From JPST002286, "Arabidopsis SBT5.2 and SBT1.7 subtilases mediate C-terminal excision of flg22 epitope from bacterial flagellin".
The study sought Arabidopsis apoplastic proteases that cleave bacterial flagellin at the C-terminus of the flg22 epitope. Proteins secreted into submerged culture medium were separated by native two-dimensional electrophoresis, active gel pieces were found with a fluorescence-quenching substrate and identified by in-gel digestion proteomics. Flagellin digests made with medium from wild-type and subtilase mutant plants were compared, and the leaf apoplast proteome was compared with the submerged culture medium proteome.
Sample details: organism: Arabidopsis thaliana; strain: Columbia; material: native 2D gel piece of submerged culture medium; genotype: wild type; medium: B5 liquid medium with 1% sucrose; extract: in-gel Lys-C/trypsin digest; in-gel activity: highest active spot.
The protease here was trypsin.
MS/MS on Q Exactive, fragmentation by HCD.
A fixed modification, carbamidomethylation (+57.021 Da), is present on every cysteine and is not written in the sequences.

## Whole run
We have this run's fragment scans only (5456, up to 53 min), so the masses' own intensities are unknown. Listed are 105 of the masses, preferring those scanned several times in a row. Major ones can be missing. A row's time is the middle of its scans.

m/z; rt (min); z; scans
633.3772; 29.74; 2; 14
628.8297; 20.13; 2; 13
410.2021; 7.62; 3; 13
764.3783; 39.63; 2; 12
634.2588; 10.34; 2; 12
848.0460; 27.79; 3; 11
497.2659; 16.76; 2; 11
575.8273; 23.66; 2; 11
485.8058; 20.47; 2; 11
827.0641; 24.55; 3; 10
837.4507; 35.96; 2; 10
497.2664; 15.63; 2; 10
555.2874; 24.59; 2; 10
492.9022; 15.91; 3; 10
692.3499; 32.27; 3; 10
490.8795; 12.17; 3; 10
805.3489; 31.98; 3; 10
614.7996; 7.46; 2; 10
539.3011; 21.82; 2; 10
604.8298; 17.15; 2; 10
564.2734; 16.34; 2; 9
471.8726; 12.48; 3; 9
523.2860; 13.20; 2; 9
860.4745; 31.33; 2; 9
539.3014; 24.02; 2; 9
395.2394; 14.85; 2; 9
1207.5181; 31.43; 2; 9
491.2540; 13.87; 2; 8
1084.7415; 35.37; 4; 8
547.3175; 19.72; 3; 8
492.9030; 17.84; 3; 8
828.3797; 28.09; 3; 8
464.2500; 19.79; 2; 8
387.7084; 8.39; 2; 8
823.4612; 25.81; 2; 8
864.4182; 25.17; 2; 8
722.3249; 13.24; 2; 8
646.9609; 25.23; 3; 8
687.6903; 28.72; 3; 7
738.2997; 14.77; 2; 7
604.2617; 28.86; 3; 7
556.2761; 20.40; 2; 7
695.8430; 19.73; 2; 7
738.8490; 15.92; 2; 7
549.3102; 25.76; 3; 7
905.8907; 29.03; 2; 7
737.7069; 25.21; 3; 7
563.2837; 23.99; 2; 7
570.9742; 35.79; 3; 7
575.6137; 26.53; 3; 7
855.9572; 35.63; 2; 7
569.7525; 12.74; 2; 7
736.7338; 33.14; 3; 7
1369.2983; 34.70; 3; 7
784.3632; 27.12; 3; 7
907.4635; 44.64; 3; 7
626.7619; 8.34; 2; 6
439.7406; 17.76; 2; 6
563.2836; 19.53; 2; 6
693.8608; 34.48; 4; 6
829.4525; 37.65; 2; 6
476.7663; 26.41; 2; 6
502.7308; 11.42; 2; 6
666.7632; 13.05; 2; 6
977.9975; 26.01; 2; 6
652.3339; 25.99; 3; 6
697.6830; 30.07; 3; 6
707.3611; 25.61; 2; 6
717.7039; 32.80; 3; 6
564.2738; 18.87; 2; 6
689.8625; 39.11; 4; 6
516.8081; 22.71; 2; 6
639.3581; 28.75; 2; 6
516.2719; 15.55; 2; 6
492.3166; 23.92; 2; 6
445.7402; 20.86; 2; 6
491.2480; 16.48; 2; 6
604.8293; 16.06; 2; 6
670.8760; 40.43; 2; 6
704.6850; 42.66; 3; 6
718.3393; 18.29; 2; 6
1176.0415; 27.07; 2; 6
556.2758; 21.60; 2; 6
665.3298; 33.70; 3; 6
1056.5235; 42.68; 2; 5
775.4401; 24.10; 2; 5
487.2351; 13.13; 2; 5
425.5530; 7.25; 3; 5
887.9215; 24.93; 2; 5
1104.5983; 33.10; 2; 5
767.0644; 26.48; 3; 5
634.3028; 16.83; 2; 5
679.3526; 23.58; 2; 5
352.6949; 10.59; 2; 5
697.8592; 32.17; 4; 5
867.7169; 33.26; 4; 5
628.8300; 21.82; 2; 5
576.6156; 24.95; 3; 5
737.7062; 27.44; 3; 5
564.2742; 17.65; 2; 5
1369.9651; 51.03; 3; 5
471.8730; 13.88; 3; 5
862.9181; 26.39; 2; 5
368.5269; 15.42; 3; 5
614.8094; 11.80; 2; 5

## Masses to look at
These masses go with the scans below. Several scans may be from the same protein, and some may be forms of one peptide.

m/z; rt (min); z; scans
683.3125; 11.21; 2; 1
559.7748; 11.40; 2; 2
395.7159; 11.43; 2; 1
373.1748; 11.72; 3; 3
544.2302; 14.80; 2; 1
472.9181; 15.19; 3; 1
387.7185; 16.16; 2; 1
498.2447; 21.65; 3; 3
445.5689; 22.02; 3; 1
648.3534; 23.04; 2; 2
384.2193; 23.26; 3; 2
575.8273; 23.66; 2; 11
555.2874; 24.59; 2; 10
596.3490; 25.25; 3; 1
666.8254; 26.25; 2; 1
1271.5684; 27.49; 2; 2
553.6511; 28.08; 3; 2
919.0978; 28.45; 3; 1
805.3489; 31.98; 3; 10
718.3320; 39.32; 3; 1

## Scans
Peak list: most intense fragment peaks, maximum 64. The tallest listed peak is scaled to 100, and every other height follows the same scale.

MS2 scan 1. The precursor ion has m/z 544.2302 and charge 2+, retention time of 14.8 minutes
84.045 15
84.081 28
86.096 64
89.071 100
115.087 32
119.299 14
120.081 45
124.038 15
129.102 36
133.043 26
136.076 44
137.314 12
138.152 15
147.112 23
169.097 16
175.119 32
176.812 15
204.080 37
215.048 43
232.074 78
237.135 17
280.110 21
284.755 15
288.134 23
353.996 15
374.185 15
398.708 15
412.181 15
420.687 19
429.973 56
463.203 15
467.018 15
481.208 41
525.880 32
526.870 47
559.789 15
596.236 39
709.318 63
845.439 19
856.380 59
Possible peptides:
- ACFIDCSSK (confidence 99%)
Ion assignments:
84.045 15 none
84.081 28 immonium K-17
86.096 64 immonium L/I
89.071 100 none
115.087 32 none
119.299 14 none
120.081 45 immonium F
124.038 15 none
129.102 36 y1-18
133.043 26 immonium C(cam)
136.076 44 none
137.314 12 none
138.152 15 none
147.112 23 y1
169.097 16 none
175.119 32 none
176.812 15 none
204.080 37 a2
215.048 43 none
232.074 78 b2
237.135 17 none
280.110 21 none
284.755 15 none
288.134 23 none
353.996 15 none
374.185 15 none
398.708 15 none
412.181 15 none
420.687 19 none
429.973 56 none
463.203 15 y4-18
467.018 15 none
481.208 41 y4
525.880 32 none
526.870 47 none
559.789 15 none
596.236 39 y5
709.318 63 y6
845.439 19 none
856.380 59 y7

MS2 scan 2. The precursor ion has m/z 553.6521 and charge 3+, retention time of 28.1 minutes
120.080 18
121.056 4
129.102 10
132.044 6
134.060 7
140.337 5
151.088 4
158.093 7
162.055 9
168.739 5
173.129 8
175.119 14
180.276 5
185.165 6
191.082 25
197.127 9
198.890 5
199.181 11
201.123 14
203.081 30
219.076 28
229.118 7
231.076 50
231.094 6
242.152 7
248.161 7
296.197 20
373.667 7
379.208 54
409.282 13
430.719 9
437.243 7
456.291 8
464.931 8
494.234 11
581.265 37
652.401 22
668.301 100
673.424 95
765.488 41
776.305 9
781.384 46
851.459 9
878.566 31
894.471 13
Possible peptides:
- LDKPVVLLISSDGFR (confidence 99%)
Ion assignments:
120.080 18 immonium F
121.056 4 none
129.102 10 none
132.044 6 none
134.060 7 none
140.337 5 none
151.088 4 none
158.093 7 y1-17
162.055 9 none
168.739 5 none
173.129 8 none
175.119 14 y1
180.276 5 none
185.165 6 none
191.082 25 none
197.127 9 int PV
198.890 5 none
199.181 11 none
201.123 14 a2
203.081 30 none
219.076 28 none
229.118 7 b2
231.076 50 none
231.094 6 none
242.152 7 none
248.161 7 none
296.197 20 int PVV
373.667 7 none
379.208 54 y3
409.282 13 int PVVL
430.719 9 none
437.243 7 b4-17
456.291 8 none
464.931 8 none
494.234 11 y4
581.265 37 y5
652.401 22 b6
668.301 100 y6
673.424 95 none
765.488 41 b7
776.305 9 none
781.384 46 y7
851.459 9 none
878.566 31 b8
894.471 13 y8

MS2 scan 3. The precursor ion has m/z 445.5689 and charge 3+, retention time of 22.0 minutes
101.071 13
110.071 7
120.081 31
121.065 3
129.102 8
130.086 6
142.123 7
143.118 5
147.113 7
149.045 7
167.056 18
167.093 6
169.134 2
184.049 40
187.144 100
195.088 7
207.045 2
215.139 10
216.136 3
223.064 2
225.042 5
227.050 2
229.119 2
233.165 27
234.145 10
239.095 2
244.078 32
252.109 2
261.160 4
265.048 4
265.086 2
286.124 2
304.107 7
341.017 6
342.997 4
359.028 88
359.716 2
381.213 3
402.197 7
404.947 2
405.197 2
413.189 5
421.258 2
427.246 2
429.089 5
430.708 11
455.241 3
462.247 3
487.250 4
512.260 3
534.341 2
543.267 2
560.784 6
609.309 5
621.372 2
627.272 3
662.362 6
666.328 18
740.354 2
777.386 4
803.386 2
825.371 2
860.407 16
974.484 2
Possible peptides:
- TIFIGHGPMFSK (confidence 99%)
Ion assignments:
101.071 13 none
110.071 7 immonium H
120.081 31 immonium F
121.065 3 none
129.102 8 y1-18
130.086 6 y1-17
142.123 7 none
143.118 5 none
147.113 7 y1
149.045 7 none
167.056 18 none
167.093 6 int GH-28
169.134 2 none
184.049 40 none
187.144 100 a2
195.088 7 int GH
207.045 2 none
215.139 10 b2
216.136 3 y2-18
223.064 2 none
225.042 5 none
227.050 2 none
229.119 2 none
233.165 27 int IF-28
234.145 10 y2
239.095 2 none
244.078 32 none
252.109 2 int GHG
261.160 4 int IF
265.048 4 none
265.086 2 none
286.124 2 int GPM
304.107 7 none
341.017 6 none
342.997 4 none
359.028 88 none
359.716 2 none
381.213 3 y3
402.197 7 y7^2+
404.947 2 none
405.197 2 none
413.189 5 none
421.258 2 none
427.246 2 none
429.089 5 none
430.708 11 y8^2+
455.241 3 int FIGH
462.247 3 none
487.250 4 y9^2+
512.260 3 none
534.341 2 none
543.267 2 none
560.784 6 y10^2+
609.309 5 y5
621.372 2 none
627.272 3 none
662.362 6 none
666.328 18 y6
740.354 2 none
777.386 4 none
803.386 2 y7
825.371 2 none
860.407 16 y8
974.484 2 none

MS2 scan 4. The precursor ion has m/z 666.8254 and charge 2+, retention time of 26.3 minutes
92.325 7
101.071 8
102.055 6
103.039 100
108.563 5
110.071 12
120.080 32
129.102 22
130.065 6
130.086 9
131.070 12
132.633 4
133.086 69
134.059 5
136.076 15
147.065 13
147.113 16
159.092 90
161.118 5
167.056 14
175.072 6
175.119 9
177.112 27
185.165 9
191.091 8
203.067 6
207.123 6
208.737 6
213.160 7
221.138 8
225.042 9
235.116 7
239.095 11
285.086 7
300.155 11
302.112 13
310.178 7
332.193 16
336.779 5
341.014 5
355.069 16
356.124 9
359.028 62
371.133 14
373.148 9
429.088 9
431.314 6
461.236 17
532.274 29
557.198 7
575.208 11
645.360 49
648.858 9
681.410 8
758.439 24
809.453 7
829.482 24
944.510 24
Possible peptides:
- DSWDAIIAEGQK (confidence 99%)
Ion assignments:
92.325 7 none
101.071 8 immonium Q
102.055 6 immonium E
103.039 100 none
108.563 5 none
110.071 12 none
120.080 32 none
129.102 22 y1-18
130.065 6 none
130.086 9 y1-17
131.070 12 none
132.633 4 none
133.086 69 none
134.059 5 none
136.076 15 none
147.065 13 none
147.113 16 y1
159.092 90 immonium W
161.118 5 none
167.056 14 none
175.072 6 a2
175.119 9 none
177.112 27 none
185.165 9 none
191.091 8 none
203.067 6 b2
207.123 6 none
208.737 6 none
213.160 7 none
221.138 8 none
225.042 9 none
235.116 7 none
239.095 11 none
285.086 7 none
300.155 11 int DAI
302.112 13 none
310.178 7 none
332.193 16 y3
336.779 5 none
341.014 5 none
355.069 16 none
356.124 9 none
359.028 62 none
371.133 14 b3-18
373.148 9 int WDA
429.088 9 none
431.314 6 none
461.236 17 y4
532.274 29 y5
557.198 7 b5-18
575.208 11 b5
645.360 49 y6
648.858 9 none
681.410 8 none
758.439 24 y7
809.453 7 none
829.482 24 y8
944.510 24 y9

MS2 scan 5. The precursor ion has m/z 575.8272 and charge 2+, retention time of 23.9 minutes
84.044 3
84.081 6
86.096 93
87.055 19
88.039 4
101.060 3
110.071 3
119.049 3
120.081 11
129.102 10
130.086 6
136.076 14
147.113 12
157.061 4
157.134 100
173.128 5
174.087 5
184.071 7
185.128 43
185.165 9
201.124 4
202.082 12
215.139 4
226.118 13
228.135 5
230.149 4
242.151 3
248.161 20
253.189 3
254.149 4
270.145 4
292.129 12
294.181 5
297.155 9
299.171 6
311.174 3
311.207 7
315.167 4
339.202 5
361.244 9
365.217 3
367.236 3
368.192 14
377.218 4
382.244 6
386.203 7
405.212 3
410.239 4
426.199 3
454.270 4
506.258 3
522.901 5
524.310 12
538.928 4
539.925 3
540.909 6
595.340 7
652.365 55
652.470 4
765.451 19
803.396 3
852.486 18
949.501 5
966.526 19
Possible peptides:
- ALNSIGAYLTK (confidence 99%)
Ion assignments:
84.044 3 none
84.081 6 immonium K-17
86.096 93 immonium L/I
87.055 19 immonium N
88.039 4 none
101.060 3 none
110.071 3 none
119.049 3 none
120.081 11 none
129.102 10 y1-18
130.086 6 y1-17
136.076 14 immonium Y
147.113 12 y1
157.061 4 none
157.134 100 a2
173.128 5 int SI-28
174.087 5 int NS-28
184.071 7 int NS-18
185.128 43 b2
185.165 9 none
201.124 4 int SI
202.082 12 int NS
215.139 4 int LT
226.118 13 none
228.135 5 int LN
230.149 4 y2-18
242.151 3 int IGA
248.161 20 y2
253.189 3 none
254.149 4 none
270.145 4 none
292.129 12 int GAY
294.181 5 none
297.155 9 int LNS-18
299.171 6 b3
311.174 3 none
311.207 7 none
315.167 4 int LNS
339.202 5 none
361.244 9 y3
365.217 3 none
367.236 3 none
368.192 14 b4-18
377.218 4 none
382.244 6 none
386.203 7 b4
405.212 3 int IGAY
410.239 4 none
426.199 3 none
454.270 4 none
506.258 3 none
522.901 5 none
524.310 12 y4
538.928 4 none
539.925 3 none
540.909 6 none
595.340 7 y5
652.365 55 y6
652.470 4 none
765.451 19 y7
803.396 3 none
852.486 18 y8
949.501 5 y9-17
966.526 19 y9

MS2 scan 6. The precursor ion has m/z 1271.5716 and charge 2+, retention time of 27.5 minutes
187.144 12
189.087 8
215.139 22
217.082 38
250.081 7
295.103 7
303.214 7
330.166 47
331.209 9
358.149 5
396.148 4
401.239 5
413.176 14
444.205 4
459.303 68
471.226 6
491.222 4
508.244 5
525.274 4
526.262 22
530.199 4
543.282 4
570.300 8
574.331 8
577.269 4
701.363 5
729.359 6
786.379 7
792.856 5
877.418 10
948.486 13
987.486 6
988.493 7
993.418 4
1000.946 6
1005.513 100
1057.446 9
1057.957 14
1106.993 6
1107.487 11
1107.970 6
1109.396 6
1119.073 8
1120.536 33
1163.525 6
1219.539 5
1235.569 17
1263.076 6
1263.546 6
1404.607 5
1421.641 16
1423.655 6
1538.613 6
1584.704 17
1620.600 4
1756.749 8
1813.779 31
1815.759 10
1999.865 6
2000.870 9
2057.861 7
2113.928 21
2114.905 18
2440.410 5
Possible peptides:
- SELVGGWGGDYWDDGPNYDGVRK (confidence 99%)
Ion assignments:
187.144 12 none
189.087 8 a2
215.139 22 none
217.082 38 b2
250.081 7 none
295.103 7 none
303.214 7 y2
330.166 47 b3
331.209 9 none
358.149 5 int GGWG
396.148 4 none
401.239 5 none
413.176 14 none
444.205 4 none
459.303 68 y4
471.226 6 none
491.222 4 none
508.244 5 none
525.274 4 b6-18
526.262 22 none
530.199 4 none
543.282 4 b6
570.300 8 none
574.331 8 y5
577.269 4 none
701.363 5 a7
729.359 6 b7
786.379 7 b8
792.856 5 y13^2+
877.418 10 none
948.486 13 y8
987.486 6 y9-18
988.493 7 y9-17
993.418 4 none
1000.946 6 none
1005.513 100 y9
1057.446 9 y19^2+
1057.957 14 y19^2+ 13C
1106.993 6 y20^2+
1107.487 11 y20^2+ 13C
1107.970 6 none
1109.396 6 none
1119.073 8 none
1120.536 33 y10
1163.525 6 y21^2+
1219.539 5 y22-17^2+
1235.569 17 y11
1263.076 6 p-17^2+
1263.546 6 none
1404.607 5 b13-18
1421.641 16 y12
1423.655 6 none
1538.613 6 none
1584.704 17 y13
1620.600 4 none
1756.749 8 y15
1813.779 31 y16
1815.759 10 none
1999.865 6 y17
2000.870 9 y17 13C
2057.861 7 none
2113.928 21 y19
2114.905 18 none
2440.410 5 none

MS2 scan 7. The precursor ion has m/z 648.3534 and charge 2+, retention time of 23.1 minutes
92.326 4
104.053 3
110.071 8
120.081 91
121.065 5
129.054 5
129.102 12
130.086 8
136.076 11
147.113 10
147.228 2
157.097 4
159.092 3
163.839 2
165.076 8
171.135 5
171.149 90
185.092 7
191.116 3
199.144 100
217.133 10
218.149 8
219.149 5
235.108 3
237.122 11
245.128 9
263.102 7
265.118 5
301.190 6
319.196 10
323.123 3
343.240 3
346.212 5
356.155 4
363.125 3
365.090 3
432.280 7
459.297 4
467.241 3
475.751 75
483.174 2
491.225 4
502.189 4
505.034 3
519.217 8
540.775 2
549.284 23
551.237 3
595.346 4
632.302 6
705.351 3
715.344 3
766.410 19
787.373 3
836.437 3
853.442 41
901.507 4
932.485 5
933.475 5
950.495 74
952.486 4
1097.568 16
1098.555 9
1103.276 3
Possible peptides:
- VVFPSGNYLTAK (confidence 99%)
Ion assignments:
92.326 4 none
104.053 3 none
110.071 8 none
120.081 91 immonium F
121.065 5 none
129.054 5 none
129.102 12 y1-18
130.086 8 y1-17
136.076 11 immonium Y
147.113 10 y1
147.228 2 none
157.097 4 int PS-28
159.092 3 none
163.839 2 none
165.076 8 none
171.135 5 none
171.149 90 a2
185.092 7 int PS
191.116 3 none
199.144 100 b2
217.133 10 int FP-28
218.149 8 y2
219.149 5 none
235.108 3 none
237.122 11 none
245.128 9 int FP
263.102 7 none
265.118 5 none
301.190 6 y3-18
319.196 10 y3
323.123 3 none
343.240 3 none
346.212 5 b3
356.155 4 int PSGN
363.125 3 none
365.090 3 none
432.280 7 y4
459.297 4 none
467.241 3 y9-17^2+
475.751 75 y9^2+
483.174 2 none
491.225 4 none
502.189 4 none
505.034 3 none
519.217 8 int PSGNY
540.775 2 y10-17^2+
549.284 23 y10^2+
551.237 3 none
595.346 4 y5
632.302 6 int PSGNYL
705.351 3 none
715.344 3 none
766.410 19 y7
787.373 3 none
836.437 3 none
853.442 41 y8
901.507 4 none
932.485 5 y9-18
933.475 5 y9-17
950.495 74 y9
952.486 4 none
1097.568 16 y10
1098.555 9 none
1103.276 3 none

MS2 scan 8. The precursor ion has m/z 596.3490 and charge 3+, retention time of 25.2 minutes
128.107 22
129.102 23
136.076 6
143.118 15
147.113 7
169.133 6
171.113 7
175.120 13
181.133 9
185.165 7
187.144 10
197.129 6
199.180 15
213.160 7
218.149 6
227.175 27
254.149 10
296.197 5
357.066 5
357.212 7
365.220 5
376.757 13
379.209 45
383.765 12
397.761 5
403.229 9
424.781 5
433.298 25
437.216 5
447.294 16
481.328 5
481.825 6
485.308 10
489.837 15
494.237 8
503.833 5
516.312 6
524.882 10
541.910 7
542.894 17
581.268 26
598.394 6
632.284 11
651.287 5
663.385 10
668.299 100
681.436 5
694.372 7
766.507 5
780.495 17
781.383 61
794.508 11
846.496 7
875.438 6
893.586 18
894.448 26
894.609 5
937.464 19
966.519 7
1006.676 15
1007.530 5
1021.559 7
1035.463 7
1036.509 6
Against scan 2, the neutral mass is about 128.09 Da heavier. Shared peaks include scan 2's y1, y3, y4, y5, y6 and y7. Shifted by that mass: scan 2's b2 to 357.212 (b3 here), b6 to 780.495 (b7 here), b7 to 893.586 (b8 here), b8 to 1006.676 (b9 here).
Possible peptides:
- KLDKPVVLLISSDGFR (confidence 90%)
Ion assignments:
128.107 22 none
129.102 23 none
136.076 6 none
143.118 15 none
147.113 7 none
169.133 6 int PV-28
171.113 7 none
175.120 13 y1
181.133 9 none
185.165 7 int VL-28
187.144 10 none
197.129 6 int PV
199.180 15 int LL-28
213.160 7 int VL
218.149 6 none
227.175 27 int LL
254.149 10 none
296.197 5 int PVV
357.066 5 none
357.212 7 b3
365.220 5 none
376.757 13 none
379.209 45 y3
383.765 12 none
397.761 5 none
403.229 9 none
424.781 5 none
433.298 25 none
437.216 5 none
447.294 16 b8^2+
481.328 5 none
481.825 6 none
485.308 10 b4
489.837 15 none
494.237 8 y4
503.833 5 b9^2+
516.312 6 none
524.882 10 none
541.910 7 none
542.894 17 none
581.268 26 y5
598.394 6 none
632.284 11 none
651.287 5 none
663.385 10 none
668.299 100 y6
681.436 5 b6
694.372 7 none
766.507 5 none
780.495 17 b7
781.383 61 y7
794.508 11 none
846.496 7 none
875.438 6 none
893.586 18 b8
894.448 26 none
894.609 5 none
937.464 19 none
966.519 7 none
1006.676 15 b9
1007.530 5 none
1021.559 7 none
1035.463 7 none
1036.509 6 none

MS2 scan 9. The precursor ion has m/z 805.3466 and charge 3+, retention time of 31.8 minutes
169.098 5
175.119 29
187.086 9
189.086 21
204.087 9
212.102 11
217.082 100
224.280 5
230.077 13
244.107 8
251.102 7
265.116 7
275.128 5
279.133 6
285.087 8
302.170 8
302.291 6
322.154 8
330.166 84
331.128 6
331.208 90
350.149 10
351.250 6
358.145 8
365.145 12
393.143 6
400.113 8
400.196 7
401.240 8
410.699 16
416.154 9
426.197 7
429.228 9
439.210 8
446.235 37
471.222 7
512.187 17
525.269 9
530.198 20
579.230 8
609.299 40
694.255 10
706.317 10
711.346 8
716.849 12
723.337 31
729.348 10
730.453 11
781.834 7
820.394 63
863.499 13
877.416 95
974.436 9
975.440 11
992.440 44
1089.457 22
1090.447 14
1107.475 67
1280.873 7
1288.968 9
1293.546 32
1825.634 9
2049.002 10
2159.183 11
Compared with scan 6, this peptide measures about 128.11 Da lighter. Recurring here: that scan's b2, b3 and b7. Moved by the same mass: that scan's y8 to 820.394 (y7 here), y9 to 877.416 (y8 here), y10 to 992.440 (y9 here), y11 to 1107.475 (y10 here), y12 to 1293.546 (y11 here).
Possible peptides:
- SELVGGWGGDYWDDGPNYDGVR (confidence 99%)
Ion assignments:
169.098 5 none
175.119 29 y1
187.086 9 none
189.086 21 a2
204.087 9 none
212.102 11 int PN
217.082 100 b2
224.280 5 none
230.077 13 int GGD
244.107 8 int GW
251.102 7 none
265.116 7 none
275.128 5 none
279.133 6 none
285.087 8 none
302.170 8 a3
302.291 6 none
322.154 8 int YW-28
330.166 84 b3
331.128 6 none
331.208 90 y3
350.149 10 int YW
351.250 6 none
358.145 8 none
365.145 12 none
393.143 6 none
400.113 8 none
400.196 7 int VGGW
401.240 8 a4
410.699 16 y7^2+
416.154 9 int WGGD
426.197 7 none
429.228 9 b4
439.210 8 y8^2+
446.235 37 y4
471.222 7 none
512.187 17 none
525.269 9 b6-18
530.198 20 none
579.230 8 none
609.299 40 y5
694.255 10 none
706.317 10 y6-17
711.346 8 b7-18
716.849 12 none
723.337 31 y6
729.348 10 b7
730.453 11 none
781.834 7 none
820.394 63 y7
863.499 13 none
877.416 95 y8
974.436 9 y9-18
975.440 11 y9-18 13C
992.440 44 y9
1089.457 22 y10-18
1090.447 14 y10-17
1107.475 67 y10
1280.873 7 none
1288.968 9 none
1293.546 32 y11
1825.634 9 none
2049.002 10 none
2159.183 11 none

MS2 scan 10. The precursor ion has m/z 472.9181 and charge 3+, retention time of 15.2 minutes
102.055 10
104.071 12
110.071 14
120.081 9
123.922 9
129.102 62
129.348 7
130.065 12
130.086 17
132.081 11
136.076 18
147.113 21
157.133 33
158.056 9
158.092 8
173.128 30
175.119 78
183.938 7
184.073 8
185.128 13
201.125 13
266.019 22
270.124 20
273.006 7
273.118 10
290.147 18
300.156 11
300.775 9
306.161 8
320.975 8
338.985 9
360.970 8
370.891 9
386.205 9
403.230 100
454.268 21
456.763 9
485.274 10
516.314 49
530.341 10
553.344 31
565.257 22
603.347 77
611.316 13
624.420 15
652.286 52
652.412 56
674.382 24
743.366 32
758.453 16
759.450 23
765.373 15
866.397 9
Possible peptides:
- KIDGAGSNASILDR (confidence 99%)
Ion assignments:
102.055 10 none
104.071 12 none
110.071 14 none
120.081 9 none
123.922 9 none
129.102 62 none
129.348 7 none
130.065 12 none
130.086 17 none
132.081 11 none
136.076 18 none
147.113 21 none
157.133 33 none
158.056 9 none
158.092 8 y1-17
173.128 30 none
175.119 78 y1
183.938 7 none
184.073 8 none
185.128 13 none
201.125 13 none
266.019 22 none
270.124 20 none
273.006 7 none
273.118 10 y2-17
290.147 18 y2
300.156 11 none
300.775 9 none
306.161 8 b7-18^2+
320.975 8 none
338.985 9 none
360.970 8 none
370.891 9 none
386.205 9 y3-17
403.230 100 y3
454.268 21 none
456.763 9 none
485.274 10 b5
516.314 49 y4
530.341 10 none
553.344 31 none
565.257 22 none
603.347 77 y5
611.316 13 b7-18
624.420 15 none
652.286 52 none
652.412 56 none
674.382 24 y6
743.366 32 b8
758.453 16 none
759.450 23 none
765.373 15 none
866.397 9 none
Probable co-eluting peptide: VRSPIVISSESSR/3 at m/z 472.93, with b5 553.344, y5 565.257, y6 652.286, b6 652.412, y7 765.373

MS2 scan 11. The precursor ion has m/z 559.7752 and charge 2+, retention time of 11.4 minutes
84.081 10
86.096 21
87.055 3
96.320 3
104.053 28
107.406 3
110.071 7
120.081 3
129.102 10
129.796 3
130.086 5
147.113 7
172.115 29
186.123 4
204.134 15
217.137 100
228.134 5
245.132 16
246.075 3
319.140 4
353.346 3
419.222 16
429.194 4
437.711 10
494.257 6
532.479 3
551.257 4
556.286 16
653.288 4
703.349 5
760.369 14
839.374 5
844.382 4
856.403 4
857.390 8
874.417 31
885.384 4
Possible peptides:
- MINGFHGSAGK (confidence 99%)
Ion assignments:
84.081 10 immonium K-17
86.096 21 immonium L/I
87.055 3 immonium N
96.320 3 none
104.053 28 immonium M
107.406 3 none
110.071 7 immonium H
120.081 3 immonium F
129.102 10 y1-18
129.796 3 none
130.086 5 y1-17
147.113 7 y1
172.115 29 none
186.123 4 y2-18
204.134 15 y2
217.137 100 a2
228.134 5 int IN
245.132 16 b2
246.075 3 none
319.140 4 int NGF
353.346 3 none
419.222 16 y5
429.194 4 y9-17^2+
437.711 10 y9^2+
494.257 6 y10^2+
532.479 3 none
551.257 4 p-17^2+
556.286 16 y6
653.288 4 none
703.349 5 y7
760.369 14 y8
839.374 5 none
844.382 4 b8
856.403 4 y9-18
857.390 8 y9-17
874.417 31 y9
885.384 4 none

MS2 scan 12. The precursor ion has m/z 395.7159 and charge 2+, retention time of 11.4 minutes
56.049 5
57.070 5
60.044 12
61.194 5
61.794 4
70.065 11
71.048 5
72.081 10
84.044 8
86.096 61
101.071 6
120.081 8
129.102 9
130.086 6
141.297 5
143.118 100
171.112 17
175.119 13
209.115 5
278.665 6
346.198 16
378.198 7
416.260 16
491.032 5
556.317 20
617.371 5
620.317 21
Possible peptides:
- GLGM(ox)QIR (confidence 85%)
Ion assignments:
56.049 5 none
57.070 5 none
60.044 12 none
61.194 5 none
61.794 4 none
70.065 11 none
71.048 5 none
72.081 10 none
84.044 8 immonium Q-17
86.096 61 immonium L/I
101.071 6 immonium Q
120.081 8 none
129.102 9 none
130.086 6 none
141.297 5 none
143.118 100 a2
171.112 17 b2
175.119 13 y1
209.115 5 none
278.665 6 none
346.198 16 none
378.198 7 none
416.260 16 y3
491.032 5 none
556.317 20 y5-64
617.371 5 none
620.317 21 y5

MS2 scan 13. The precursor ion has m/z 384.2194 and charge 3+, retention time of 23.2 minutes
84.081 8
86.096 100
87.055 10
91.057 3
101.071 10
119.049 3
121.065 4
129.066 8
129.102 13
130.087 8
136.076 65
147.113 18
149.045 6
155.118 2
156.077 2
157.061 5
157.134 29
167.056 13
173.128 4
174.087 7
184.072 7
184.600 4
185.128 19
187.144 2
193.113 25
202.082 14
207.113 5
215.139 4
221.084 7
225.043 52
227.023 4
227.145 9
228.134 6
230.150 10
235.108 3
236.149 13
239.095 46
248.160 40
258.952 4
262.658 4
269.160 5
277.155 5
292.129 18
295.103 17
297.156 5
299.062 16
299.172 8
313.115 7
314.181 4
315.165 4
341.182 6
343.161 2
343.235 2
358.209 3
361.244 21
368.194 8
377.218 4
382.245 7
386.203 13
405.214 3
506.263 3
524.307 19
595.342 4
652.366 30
The same neutral mass as scan 5, at another charge. Recurring here: scan 5's b3, b4, y1, y2, y3, y4, y5 and y6.
Possible peptides:
- ALNSIGAYLTK (confidence 99%)
Ion assignments:
84.081 8 immonium K-17
86.096 100 immonium L/I
87.055 10 immonium N
91.057 3 none
101.071 10 int GA-28
119.049 3 none
121.065 4 none
129.066 8 int GA
129.102 13 y1-18
130.087 8 y1-17
136.076 65 immonium Y
147.113 18 y1
149.045 6 none
155.118 2 none
156.077 2 none
157.061 5 none
157.134 29 a2
167.056 13 none
173.128 4 none
174.087 7 int NS-28
184.072 7 int NS-18
184.600 4 none
185.128 19 b2
187.144 2 int LT-28
193.113 25 none
202.082 14 int NS
207.113 5 int AY-28
215.139 4 int LT
221.084 7 none
225.043 52 none
227.023 4 none
227.145 9 none
228.134 6 int LN
230.150 10 y2-18
235.108 3 int AY
236.149 13 none
239.095 46 none
248.160 40 y2
258.952 4 none
262.658 4 y4^2+
269.160 5 none
277.155 5 int YL
292.129 18 int GAY
295.103 17 none
297.156 5 int LNS-18
299.062 16 none
299.172 8 b3
313.115 7 none
314.181 4 none
315.165 4 int LNS
341.182 6 none
343.161 2 none
343.235 2 y3-18
358.209 3 a4
361.244 21 y3
368.194 8 b4-18
377.218 4 none
382.245 7 none
386.203 13 b4
405.214 3 int IGAY
506.263 3 none
524.307 19 y4
595.342 4 y5
652.366 30 y6

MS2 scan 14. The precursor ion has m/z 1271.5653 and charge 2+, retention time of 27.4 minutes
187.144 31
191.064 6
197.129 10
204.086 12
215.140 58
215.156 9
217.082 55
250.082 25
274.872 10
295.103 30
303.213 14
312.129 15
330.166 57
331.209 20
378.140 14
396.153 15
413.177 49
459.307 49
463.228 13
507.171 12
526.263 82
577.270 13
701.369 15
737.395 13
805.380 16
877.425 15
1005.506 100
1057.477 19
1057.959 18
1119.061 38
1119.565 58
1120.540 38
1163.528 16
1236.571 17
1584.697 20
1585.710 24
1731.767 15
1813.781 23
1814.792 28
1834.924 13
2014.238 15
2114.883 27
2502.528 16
The same precursor as scan 6 and at about the same time. The peaks in common include scan 6's b3, y2, y4, y9, y10, y13, y16 and y21^2+.
Possible peptides:
- SELVGGWGGDYWDDGPNYDGVRK (confidence 90%)
Ion assignments:
187.144 31 none
191.064 6 none
197.129 10 none
204.086 12 none
215.140 58 none
215.156 9 none
217.082 55 b2
250.082 25 none
274.872 10 none
295.103 30 none
303.213 14 y2
312.129 15 none
330.166 57 b3
331.209 20 none
378.140 14 none
396.153 15 none
413.177 49 none
459.307 49 y4
463.228 13 none
507.171 12 none
526.263 82 none
577.270 13 none
701.369 15 none
737.395 13 y6
805.380 16 none
877.425 15 none
1005.506 100 y9
1057.477 19 none
1057.959 18 none
1119.061 38 none
1119.565 58 none
1120.540 38 y10
1163.528 16 y21^2+
1236.571 17 none
1584.697 20 y13
1585.710 24 y13 13C
1731.767 15 none
1813.781 23 y16
1814.792 28 y16 13C
1834.924 13 none
2014.238 15 none
2114.883 27 none
2502.528 16 none

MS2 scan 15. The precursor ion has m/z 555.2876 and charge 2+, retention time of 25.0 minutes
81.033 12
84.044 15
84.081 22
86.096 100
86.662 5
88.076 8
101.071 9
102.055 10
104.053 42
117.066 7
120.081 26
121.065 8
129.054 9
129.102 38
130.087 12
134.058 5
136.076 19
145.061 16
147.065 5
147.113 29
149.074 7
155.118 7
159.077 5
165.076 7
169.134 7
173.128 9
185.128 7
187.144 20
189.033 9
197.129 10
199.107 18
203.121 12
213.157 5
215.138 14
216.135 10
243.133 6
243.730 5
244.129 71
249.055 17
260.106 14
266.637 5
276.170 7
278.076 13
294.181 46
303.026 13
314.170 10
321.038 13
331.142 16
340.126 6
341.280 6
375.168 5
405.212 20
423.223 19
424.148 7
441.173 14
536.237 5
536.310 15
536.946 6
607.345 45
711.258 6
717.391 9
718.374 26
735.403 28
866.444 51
Possible peptides:
- SGVMQALEFK (confidence 99%)
Ion assignments:
81.033 12 none
84.044 15 immonium E-18
84.081 22 immonium K-17
86.096 100 immonium L/I
86.662 5 none
88.076 8 none
101.071 9 immonium Q
102.055 10 immonium E
104.053 42 immonium M
117.066 7 a2
120.081 26 immonium F
121.065 8 none
129.054 9 none
129.102 38 y1-18
130.087 12 y1-17
134.058 5 none
136.076 19 none
145.061 16 b2
147.065 5 none
147.113 29 y1
149.074 7 none
155.118 7 none
159.077 5 none
165.076 7 none
169.134 7 none
173.128 9 none
185.128 7 int AL
187.144 20 none
189.033 9 none
197.129 10 none
199.107 18 none
203.121 12 none
213.157 5 none
215.138 14 int LE-28
216.135 10 a3
243.133 6 int LE
243.730 5 none
244.129 71 b3
249.055 17 none
260.106 14 int MQ
266.637 5 none
276.170 7 y2-18
278.076 13 none
294.181 46 y2
303.026 13 none
314.170 10 int ALE
321.038 13 none
331.142 16 int MQA
340.126 6 none
341.280 6 none
375.168 5 b4
405.212 20 y3-18
423.223 19 y3
424.148 7 none
441.173 14 none
536.237 5 none
536.310 15 y4
536.946 6 none
607.345 45 y5
711.258 6 none
717.391 9 y6-18
718.374 26 y6-17
735.403 28 y6
866.444 51 y7

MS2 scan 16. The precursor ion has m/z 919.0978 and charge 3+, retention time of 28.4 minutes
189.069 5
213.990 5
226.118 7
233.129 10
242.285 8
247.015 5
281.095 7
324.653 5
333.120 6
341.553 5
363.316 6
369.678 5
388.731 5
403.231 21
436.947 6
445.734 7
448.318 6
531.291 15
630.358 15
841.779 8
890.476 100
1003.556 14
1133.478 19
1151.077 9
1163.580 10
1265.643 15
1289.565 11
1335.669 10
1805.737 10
Possible peptides:
- DKEECTEQLVGMATCLPYVQGQAK (confidence 90%)
Ion assignments:
189.069 5 int GM
213.990 5 none
226.118 7 b2-18
233.129 10 none
242.285 8 none
247.015 5 none
281.095 7 none
324.653 5 none
333.120 6 int ATC
341.553 5 none
363.316 6 none
369.678 5 none
388.731 5 none
403.231 21 y4
436.947 6 none
445.734 7 y8^2+
448.318 6 none
531.291 15 y5
630.358 15 y6
841.779 8 none
890.476 100 y8
1003.556 14 y9
1133.478 19 b9
1151.077 9 none
1163.580 10 y10
1265.643 15 none
1289.565 11 b11
1335.669 10 y12
1805.737 10 none

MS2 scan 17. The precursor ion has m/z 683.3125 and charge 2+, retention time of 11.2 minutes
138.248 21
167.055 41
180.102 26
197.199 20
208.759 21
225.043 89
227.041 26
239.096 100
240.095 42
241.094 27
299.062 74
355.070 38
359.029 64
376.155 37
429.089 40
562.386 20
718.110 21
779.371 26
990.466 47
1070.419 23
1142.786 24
Possible peptides:
- IM(ox)DPNSGSVAACK (confidence 60%)
Ion assignments:
138.248 21 none
167.055 41 none
180.102 26 none
197.199 20 none
208.759 21 none
225.043 89 none
227.041 26 none
239.096 100 none
240.095 42 none
241.094 27 none
299.062 74 none
355.070 38 none
359.029 64 none
376.155 37 b3
429.089 40 none
562.386 20 none
718.110 21 none
779.371 26 y8
990.466 47 y10
1070.419 23 none
1142.786 24 none

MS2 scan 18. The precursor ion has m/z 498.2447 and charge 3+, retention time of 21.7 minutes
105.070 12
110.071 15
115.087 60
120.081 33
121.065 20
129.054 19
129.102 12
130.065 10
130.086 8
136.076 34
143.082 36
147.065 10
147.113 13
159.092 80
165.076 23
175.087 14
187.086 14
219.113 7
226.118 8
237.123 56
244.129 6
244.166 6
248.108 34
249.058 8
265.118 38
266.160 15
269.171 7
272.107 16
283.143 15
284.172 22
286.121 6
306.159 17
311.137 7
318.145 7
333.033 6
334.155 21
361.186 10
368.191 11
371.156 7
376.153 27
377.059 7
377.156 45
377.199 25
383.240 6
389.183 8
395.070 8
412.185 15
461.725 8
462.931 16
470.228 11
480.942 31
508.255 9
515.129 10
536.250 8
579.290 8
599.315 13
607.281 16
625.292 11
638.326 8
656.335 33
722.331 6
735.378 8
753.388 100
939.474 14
Possible peptides:
- AATYFWPGSEVHK (confidence 99%)
Ion assignments:
105.070 12 none
110.071 15 immonium H
115.087 60 a2
120.081 33 immonium F
121.065 20 none
129.054 19 none
129.102 12 y1-18
130.065 10 none
130.086 8 y1-17
136.076 34 immonium Y
143.082 36 b2
147.065 10 none
147.113 13 y1
159.092 80 immonium W
165.076 23 none
175.087 14 none
187.086 14 none
219.113 7 none
226.118 8 b3-18
237.123 56 int TY-28
244.129 6 b3
244.166 6 none
248.108 34 none
249.058 8 none
265.118 38 int TY
266.160 15 y2-18
269.171 7 none
272.107 16 none
283.143 15 int YF-28
284.172 22 y2
286.121 6 none
306.159 17 int FW-28
311.137 7 int YF
318.145 7 none
333.033 6 none
334.155 21 int FW
361.186 10 none
368.191 11 y7-18^2+
371.156 7 int PGSE
376.153 27 none
377.059 7 none
377.156 45 none
377.199 25 y7^2+
383.240 6 y3
389.183 8 b4-18
395.070 8 none
412.185 15 int TYF
461.725 8 y8-17^2+
462.931 16 none
470.228 11 int PGSEV
480.942 31 none
508.255 9 none
515.129 10 none
536.250 8 b5-18
579.290 8 none
599.315 13 y5
607.281 16 int PGSEVH
625.292 11 none
638.326 8 y6-18
656.335 33 y6
722.331 6 b6-18
735.378 8 y7-18
753.388 100 y7
939.474 14 y8

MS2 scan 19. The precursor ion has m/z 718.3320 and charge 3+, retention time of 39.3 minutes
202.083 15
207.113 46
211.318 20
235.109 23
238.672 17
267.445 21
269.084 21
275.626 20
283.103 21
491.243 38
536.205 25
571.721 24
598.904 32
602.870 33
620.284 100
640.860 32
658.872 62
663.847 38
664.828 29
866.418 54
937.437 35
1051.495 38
Possible peptides:
- AYADGTQTFFNAFVEAMNR (confidence 90%)
Ion assignments:
202.083 15 none
207.113 46 a2
211.318 20 none
235.109 23 b2
238.672 17 none
267.445 21 none
269.084 21 none
275.626 20 none
283.103 21 none
491.243 38 y4
536.205 25 none
571.721 24 none
598.904 32 none
602.870 33 none
620.284 100 y5
640.860 32 none
658.872 62 none
663.847 38 none
664.828 29 none
866.418 54 y7
937.437 35 none
1051.495 38 y9

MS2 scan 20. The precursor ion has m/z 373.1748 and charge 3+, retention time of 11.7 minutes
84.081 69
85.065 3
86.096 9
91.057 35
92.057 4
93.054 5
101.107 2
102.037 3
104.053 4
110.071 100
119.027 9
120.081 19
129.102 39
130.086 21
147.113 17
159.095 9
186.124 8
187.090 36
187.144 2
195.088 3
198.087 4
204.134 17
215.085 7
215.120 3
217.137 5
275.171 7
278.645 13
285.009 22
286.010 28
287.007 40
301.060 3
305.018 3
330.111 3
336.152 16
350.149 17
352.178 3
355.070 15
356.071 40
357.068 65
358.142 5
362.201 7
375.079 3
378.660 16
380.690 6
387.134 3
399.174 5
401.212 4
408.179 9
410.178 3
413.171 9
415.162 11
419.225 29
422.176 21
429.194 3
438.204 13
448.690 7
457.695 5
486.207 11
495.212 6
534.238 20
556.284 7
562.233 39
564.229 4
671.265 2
Relative to scan 11, the neutral mass is about 1.03 Da lighter. The peaks in common include that scan's y1, y2, y5 and y6.
Possible peptides:
- M(ox)IN(-nh3)GFHGSAGK (confidence 75%)
Ion assignments:
84.081 69 immonium K-17
85.065 3 none
86.096 9 immonium L/I
91.057 35 none
92.057 4 none
93.054 5 none
101.107 2 immonium K
102.037 3 none
104.053 4 immonium M
110.071 100 immonium H
119.027 9 none
120.081 19 immonium F
129.102 39 y1-18
130.086 21 y1-17
147.113 17 y1
159.095 9 none
186.124 8 y2-18
187.090 36 none
187.144 2 none
195.088 3 int HG
198.087 4 none
204.134 17 y2
215.085 7 none
215.120 3 none
217.137 5 none
275.171 7 y3
278.645 13 y6^2+
285.009 22 none
286.010 28 none
287.007 40 none
301.060 3 none
305.018 3 none
330.111 3 none
336.152 16 none
350.149 17 b6^2+
352.178 3 y7^2+
355.070 15 none
356.071 40 none
357.068 65 none
358.142 5 b3
362.201 7 y4
375.079 3 none
378.660 16 b7^2+
380.690 6 y8^2+
387.134 3 none
399.174 5 int GFHG
401.212 4 y5-18
408.179 9 none
410.178 3 none
413.171 9 b8-18^2+
415.162 11 b4
419.225 29 y5
422.176 21 b8^2+
429.194 3 y9^2+
438.204 13 none
448.690 7 b9-18^2+
457.695 5 b9^2+
486.207 11 b10^2+
495.212 6 none
534.238 20 a5
556.284 7 y6
562.233 39 b5
564.229 4 none
671.265 2 none

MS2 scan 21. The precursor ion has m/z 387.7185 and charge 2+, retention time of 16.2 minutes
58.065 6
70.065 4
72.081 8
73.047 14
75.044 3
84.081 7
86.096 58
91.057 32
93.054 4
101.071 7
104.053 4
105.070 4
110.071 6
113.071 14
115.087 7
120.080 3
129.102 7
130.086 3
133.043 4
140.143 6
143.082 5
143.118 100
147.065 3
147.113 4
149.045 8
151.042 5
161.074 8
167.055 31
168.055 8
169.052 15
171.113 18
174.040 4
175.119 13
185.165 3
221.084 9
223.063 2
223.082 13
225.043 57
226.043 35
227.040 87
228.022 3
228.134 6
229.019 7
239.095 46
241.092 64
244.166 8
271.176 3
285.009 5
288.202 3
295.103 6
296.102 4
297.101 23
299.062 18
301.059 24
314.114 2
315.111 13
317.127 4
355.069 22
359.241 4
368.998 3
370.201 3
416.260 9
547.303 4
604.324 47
Relative to scan 12, this peptide measures about 15.99 Da lighter. Shared peaks include that scan's b2, y1 and y3. Shifted by that mass: that scan's y5 to 604.324.
Possible peptides:
- GLGMQIR (confidence 95%)
Ion assignments:
58.065 6 none
70.065 4 none
72.081 8 none
73.047 14 none
75.044 3 none
84.081 7 none
86.096 58 immonium L/I
91.057 32 none
93.054 4 none
101.071 7 immonium Q
104.053 4 immonium M
105.070 4 none
110.071 6 none
113.071 14 none
115.087 7 none
120.080 3 none
129.102 7 none
130.086 3 none
133.043 4 none
140.143 6 none
143.082 5 none
143.118 100 a2
147.065 3 none
147.113 4 none
149.045 8 none
151.042 5 none
161.074 8 none
167.055 31 none
168.055 8 none
169.052 15 none
171.113 18 b2
174.040 4 none
175.119 13 y1
185.165 3 none
221.084 9 none
223.063 2 none
223.082 13 none
225.043 57 none
226.043 35 none
227.040 87 none
228.022 3 none
228.134 6 b3
229.019 7 none
239.095 46 none
241.092 64 none
244.166 8 none
271.176 3 y2-17
285.009 5 none
288.202 3 y2
295.103 6 none
296.102 4 none
297.101 23 none
299.062 18 none
301.059 24 none
314.114 2 none
315.111 13 none
317.127 4 int GMQ
355.069 22 none
359.241 4 none
368.998 3 none
370.201 3 none
416.260 9 y3
547.303 4 y4
604.324 47 y5

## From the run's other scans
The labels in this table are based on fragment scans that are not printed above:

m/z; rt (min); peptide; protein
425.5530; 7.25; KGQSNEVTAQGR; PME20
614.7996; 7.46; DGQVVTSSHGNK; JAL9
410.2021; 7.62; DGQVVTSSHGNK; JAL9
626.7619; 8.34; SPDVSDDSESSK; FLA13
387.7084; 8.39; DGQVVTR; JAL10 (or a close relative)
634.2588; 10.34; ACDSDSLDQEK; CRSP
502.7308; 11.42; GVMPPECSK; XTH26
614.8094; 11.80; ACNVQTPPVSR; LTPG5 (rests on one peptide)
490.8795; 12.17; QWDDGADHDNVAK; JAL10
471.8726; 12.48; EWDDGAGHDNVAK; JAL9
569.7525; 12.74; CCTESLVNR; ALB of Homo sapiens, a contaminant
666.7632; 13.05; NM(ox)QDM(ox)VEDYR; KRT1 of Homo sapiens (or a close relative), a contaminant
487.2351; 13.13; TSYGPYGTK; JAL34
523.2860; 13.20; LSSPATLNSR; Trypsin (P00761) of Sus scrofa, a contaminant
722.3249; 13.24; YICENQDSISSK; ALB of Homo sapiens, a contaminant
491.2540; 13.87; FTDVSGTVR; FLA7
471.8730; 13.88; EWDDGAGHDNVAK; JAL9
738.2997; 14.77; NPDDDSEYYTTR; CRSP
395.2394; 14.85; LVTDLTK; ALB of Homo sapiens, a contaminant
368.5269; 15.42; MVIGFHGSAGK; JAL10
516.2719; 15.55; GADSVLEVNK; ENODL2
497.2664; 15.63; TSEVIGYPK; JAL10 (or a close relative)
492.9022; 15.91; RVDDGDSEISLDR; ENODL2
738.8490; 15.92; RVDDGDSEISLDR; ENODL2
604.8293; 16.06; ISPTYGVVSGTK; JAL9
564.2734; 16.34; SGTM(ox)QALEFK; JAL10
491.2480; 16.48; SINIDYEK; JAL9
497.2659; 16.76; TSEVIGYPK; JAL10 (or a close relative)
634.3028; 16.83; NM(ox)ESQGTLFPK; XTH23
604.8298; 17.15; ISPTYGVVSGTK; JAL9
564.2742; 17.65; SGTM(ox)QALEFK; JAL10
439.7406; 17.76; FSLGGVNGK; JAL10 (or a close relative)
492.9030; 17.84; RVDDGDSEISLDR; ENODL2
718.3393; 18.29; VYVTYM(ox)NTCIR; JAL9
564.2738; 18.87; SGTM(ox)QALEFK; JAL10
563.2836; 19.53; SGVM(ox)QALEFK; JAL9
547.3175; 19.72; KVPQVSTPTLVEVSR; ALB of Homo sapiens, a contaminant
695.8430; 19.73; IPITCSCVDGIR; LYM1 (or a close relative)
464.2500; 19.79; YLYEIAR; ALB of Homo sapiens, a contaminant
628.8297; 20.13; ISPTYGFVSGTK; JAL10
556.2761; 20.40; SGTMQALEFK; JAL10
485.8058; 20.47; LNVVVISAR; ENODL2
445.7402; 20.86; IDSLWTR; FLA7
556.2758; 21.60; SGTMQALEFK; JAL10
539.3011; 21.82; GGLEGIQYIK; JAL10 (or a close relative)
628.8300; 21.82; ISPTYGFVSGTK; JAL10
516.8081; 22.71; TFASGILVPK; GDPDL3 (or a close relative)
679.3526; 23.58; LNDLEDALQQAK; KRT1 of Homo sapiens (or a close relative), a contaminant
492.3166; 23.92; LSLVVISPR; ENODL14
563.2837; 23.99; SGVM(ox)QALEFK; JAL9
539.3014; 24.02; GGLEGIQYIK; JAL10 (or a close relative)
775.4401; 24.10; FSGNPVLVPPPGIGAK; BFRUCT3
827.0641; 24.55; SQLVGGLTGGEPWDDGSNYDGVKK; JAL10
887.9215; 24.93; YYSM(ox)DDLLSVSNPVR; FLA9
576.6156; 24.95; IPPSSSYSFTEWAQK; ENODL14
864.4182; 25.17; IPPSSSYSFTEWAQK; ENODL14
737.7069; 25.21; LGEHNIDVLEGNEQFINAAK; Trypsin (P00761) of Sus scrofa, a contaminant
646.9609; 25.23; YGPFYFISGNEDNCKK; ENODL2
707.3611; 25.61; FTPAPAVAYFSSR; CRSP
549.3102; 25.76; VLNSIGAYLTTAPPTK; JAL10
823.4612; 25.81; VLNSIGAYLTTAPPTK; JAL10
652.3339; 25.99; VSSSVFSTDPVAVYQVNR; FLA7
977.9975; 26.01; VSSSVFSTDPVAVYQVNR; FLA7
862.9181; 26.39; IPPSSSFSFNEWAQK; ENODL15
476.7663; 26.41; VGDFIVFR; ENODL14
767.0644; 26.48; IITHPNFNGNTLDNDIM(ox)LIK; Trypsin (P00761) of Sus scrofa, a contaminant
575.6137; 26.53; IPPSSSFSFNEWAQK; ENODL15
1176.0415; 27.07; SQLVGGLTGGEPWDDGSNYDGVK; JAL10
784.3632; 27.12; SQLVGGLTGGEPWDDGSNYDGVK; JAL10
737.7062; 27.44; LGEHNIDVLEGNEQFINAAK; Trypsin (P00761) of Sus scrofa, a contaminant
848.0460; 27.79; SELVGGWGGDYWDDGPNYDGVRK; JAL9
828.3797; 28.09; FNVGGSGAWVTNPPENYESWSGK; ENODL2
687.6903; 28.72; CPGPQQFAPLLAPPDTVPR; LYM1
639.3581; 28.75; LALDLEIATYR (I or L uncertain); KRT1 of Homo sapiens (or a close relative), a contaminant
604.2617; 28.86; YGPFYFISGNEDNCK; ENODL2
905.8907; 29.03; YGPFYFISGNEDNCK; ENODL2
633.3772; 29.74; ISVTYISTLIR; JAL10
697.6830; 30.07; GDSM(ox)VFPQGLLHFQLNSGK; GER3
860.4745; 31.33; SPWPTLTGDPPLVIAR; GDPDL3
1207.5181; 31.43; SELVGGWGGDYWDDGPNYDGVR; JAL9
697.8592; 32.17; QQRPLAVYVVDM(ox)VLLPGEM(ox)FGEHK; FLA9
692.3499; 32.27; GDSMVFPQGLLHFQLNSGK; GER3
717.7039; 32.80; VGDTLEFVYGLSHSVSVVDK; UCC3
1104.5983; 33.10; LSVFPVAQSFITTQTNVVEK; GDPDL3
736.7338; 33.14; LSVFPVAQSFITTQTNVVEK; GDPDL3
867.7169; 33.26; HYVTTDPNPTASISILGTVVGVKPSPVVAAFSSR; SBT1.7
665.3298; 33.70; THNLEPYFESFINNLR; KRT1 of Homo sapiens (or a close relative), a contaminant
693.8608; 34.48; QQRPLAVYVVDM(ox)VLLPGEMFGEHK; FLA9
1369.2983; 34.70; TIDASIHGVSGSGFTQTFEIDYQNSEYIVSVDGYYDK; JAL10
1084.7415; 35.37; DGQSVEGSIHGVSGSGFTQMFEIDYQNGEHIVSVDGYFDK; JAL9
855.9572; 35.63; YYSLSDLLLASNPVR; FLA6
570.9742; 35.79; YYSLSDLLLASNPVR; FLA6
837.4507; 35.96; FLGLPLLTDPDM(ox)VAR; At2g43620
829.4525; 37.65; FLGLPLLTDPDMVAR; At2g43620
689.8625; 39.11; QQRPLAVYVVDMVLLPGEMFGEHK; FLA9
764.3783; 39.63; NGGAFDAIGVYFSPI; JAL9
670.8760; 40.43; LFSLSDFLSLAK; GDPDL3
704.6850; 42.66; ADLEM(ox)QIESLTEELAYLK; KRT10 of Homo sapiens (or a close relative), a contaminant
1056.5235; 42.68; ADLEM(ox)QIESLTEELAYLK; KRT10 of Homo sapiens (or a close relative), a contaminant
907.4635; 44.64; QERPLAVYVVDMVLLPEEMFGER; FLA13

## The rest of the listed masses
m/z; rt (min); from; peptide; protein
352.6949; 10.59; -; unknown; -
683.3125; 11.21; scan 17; IM(ox)DPNSGSVAACK (uncertain); 1-acylglycerol-3-phosphate O-acyltransferase (A0A7G2E653), if the peptide is right
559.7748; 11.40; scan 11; MINGFHGSAGK; JAL9
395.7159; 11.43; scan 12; GLGM(ox)QIR; F15B8.20
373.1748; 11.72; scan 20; M(ox)IN(-nh3)GFHGSAGK (uncertain); JAL9, if the peptide is right
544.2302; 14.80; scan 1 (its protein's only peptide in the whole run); ACFIDCSSK; MUF9.15 (rests on one peptide)
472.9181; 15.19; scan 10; KIDGAGSNASILDR; 2-oxoglutarate dehydrogenase, mitochondrial (A0A7G2FPY4)
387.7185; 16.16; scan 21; GLGMQIR; F15B8.20
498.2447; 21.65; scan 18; AATYFWPGSEVHK; Alkaline-phosphatase-like family protein (Q9SU83)
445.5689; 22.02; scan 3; TIFIGHGPMFSK; Alkaline-phosphatase-like family protein (Q9SU83)
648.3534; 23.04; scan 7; VVFPSGNYLTAK; F15B8.20
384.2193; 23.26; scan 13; ALNSIGAYLTK; JAL9
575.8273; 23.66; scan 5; ALNSIGAYLTK; JAL9
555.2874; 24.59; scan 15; SGVMQALEFK; JAL9
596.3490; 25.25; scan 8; KLDKPVVLLISSDGFR; Alkaline-phosphatase-like family protein (Q9SU83)
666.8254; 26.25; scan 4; DSWDAIIAEGQK; 2-oxoglutarate dehydrogenase, mitochondrial (A0A7G2FPY4)
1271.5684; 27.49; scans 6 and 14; SELVGGWGGDYWDDGPNYDGVRK; JAL9
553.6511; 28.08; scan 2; LDKPVVLLISSDGFR; Alkaline-phosphatase-like family protein (Q9SU83)
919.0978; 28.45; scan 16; DKEECTEQLVGMATCLPYVQGQAK; LTPG14
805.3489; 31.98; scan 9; SELVGGWGGDYWDDGPNYDGVR; JAL9
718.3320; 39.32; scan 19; AYADGTQTFFNAFVEAMNR; PER34 (or a close relative)
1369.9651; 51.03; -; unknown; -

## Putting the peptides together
- Scans 2, 3, 8 and 18: 4 peptides of Alkaline-phosphatase-like family protein (At4g29680, Q9SU83, Arabidopsis thaliana). These scans cover residues 103-118, 210-222 and 443-454 of its 496 residues.
- Scans 4 and 10: 2 peptides of 2-oxoglutarate dehydrogenase, mitochondrial (AT9943_LOCUS23167, A0A7G2FPY4, Arabidopsis thaliana). These scans cover residues 1234-1245 and 1305-1318 of its 1497 residues.
- Scans 5, 6, 9, 11, 13, 14 and 15: 5 peptides of Jacalin-related lectin 9 (JAL9, F4IB95, Arabidopsis thaliana). These scans cover residues 108-117, 144-165 and 171-193 of its 314 residues. Scan 20 may belong here too.
- Scans 7, 12 and 21: 2 peptides of Uncharacterized protein F15B8.20 (F15B8.20, Q9SVZ3, Arabidopsis thaliana). These scans cover residues 74-85 and 300-306 of its 614 residues.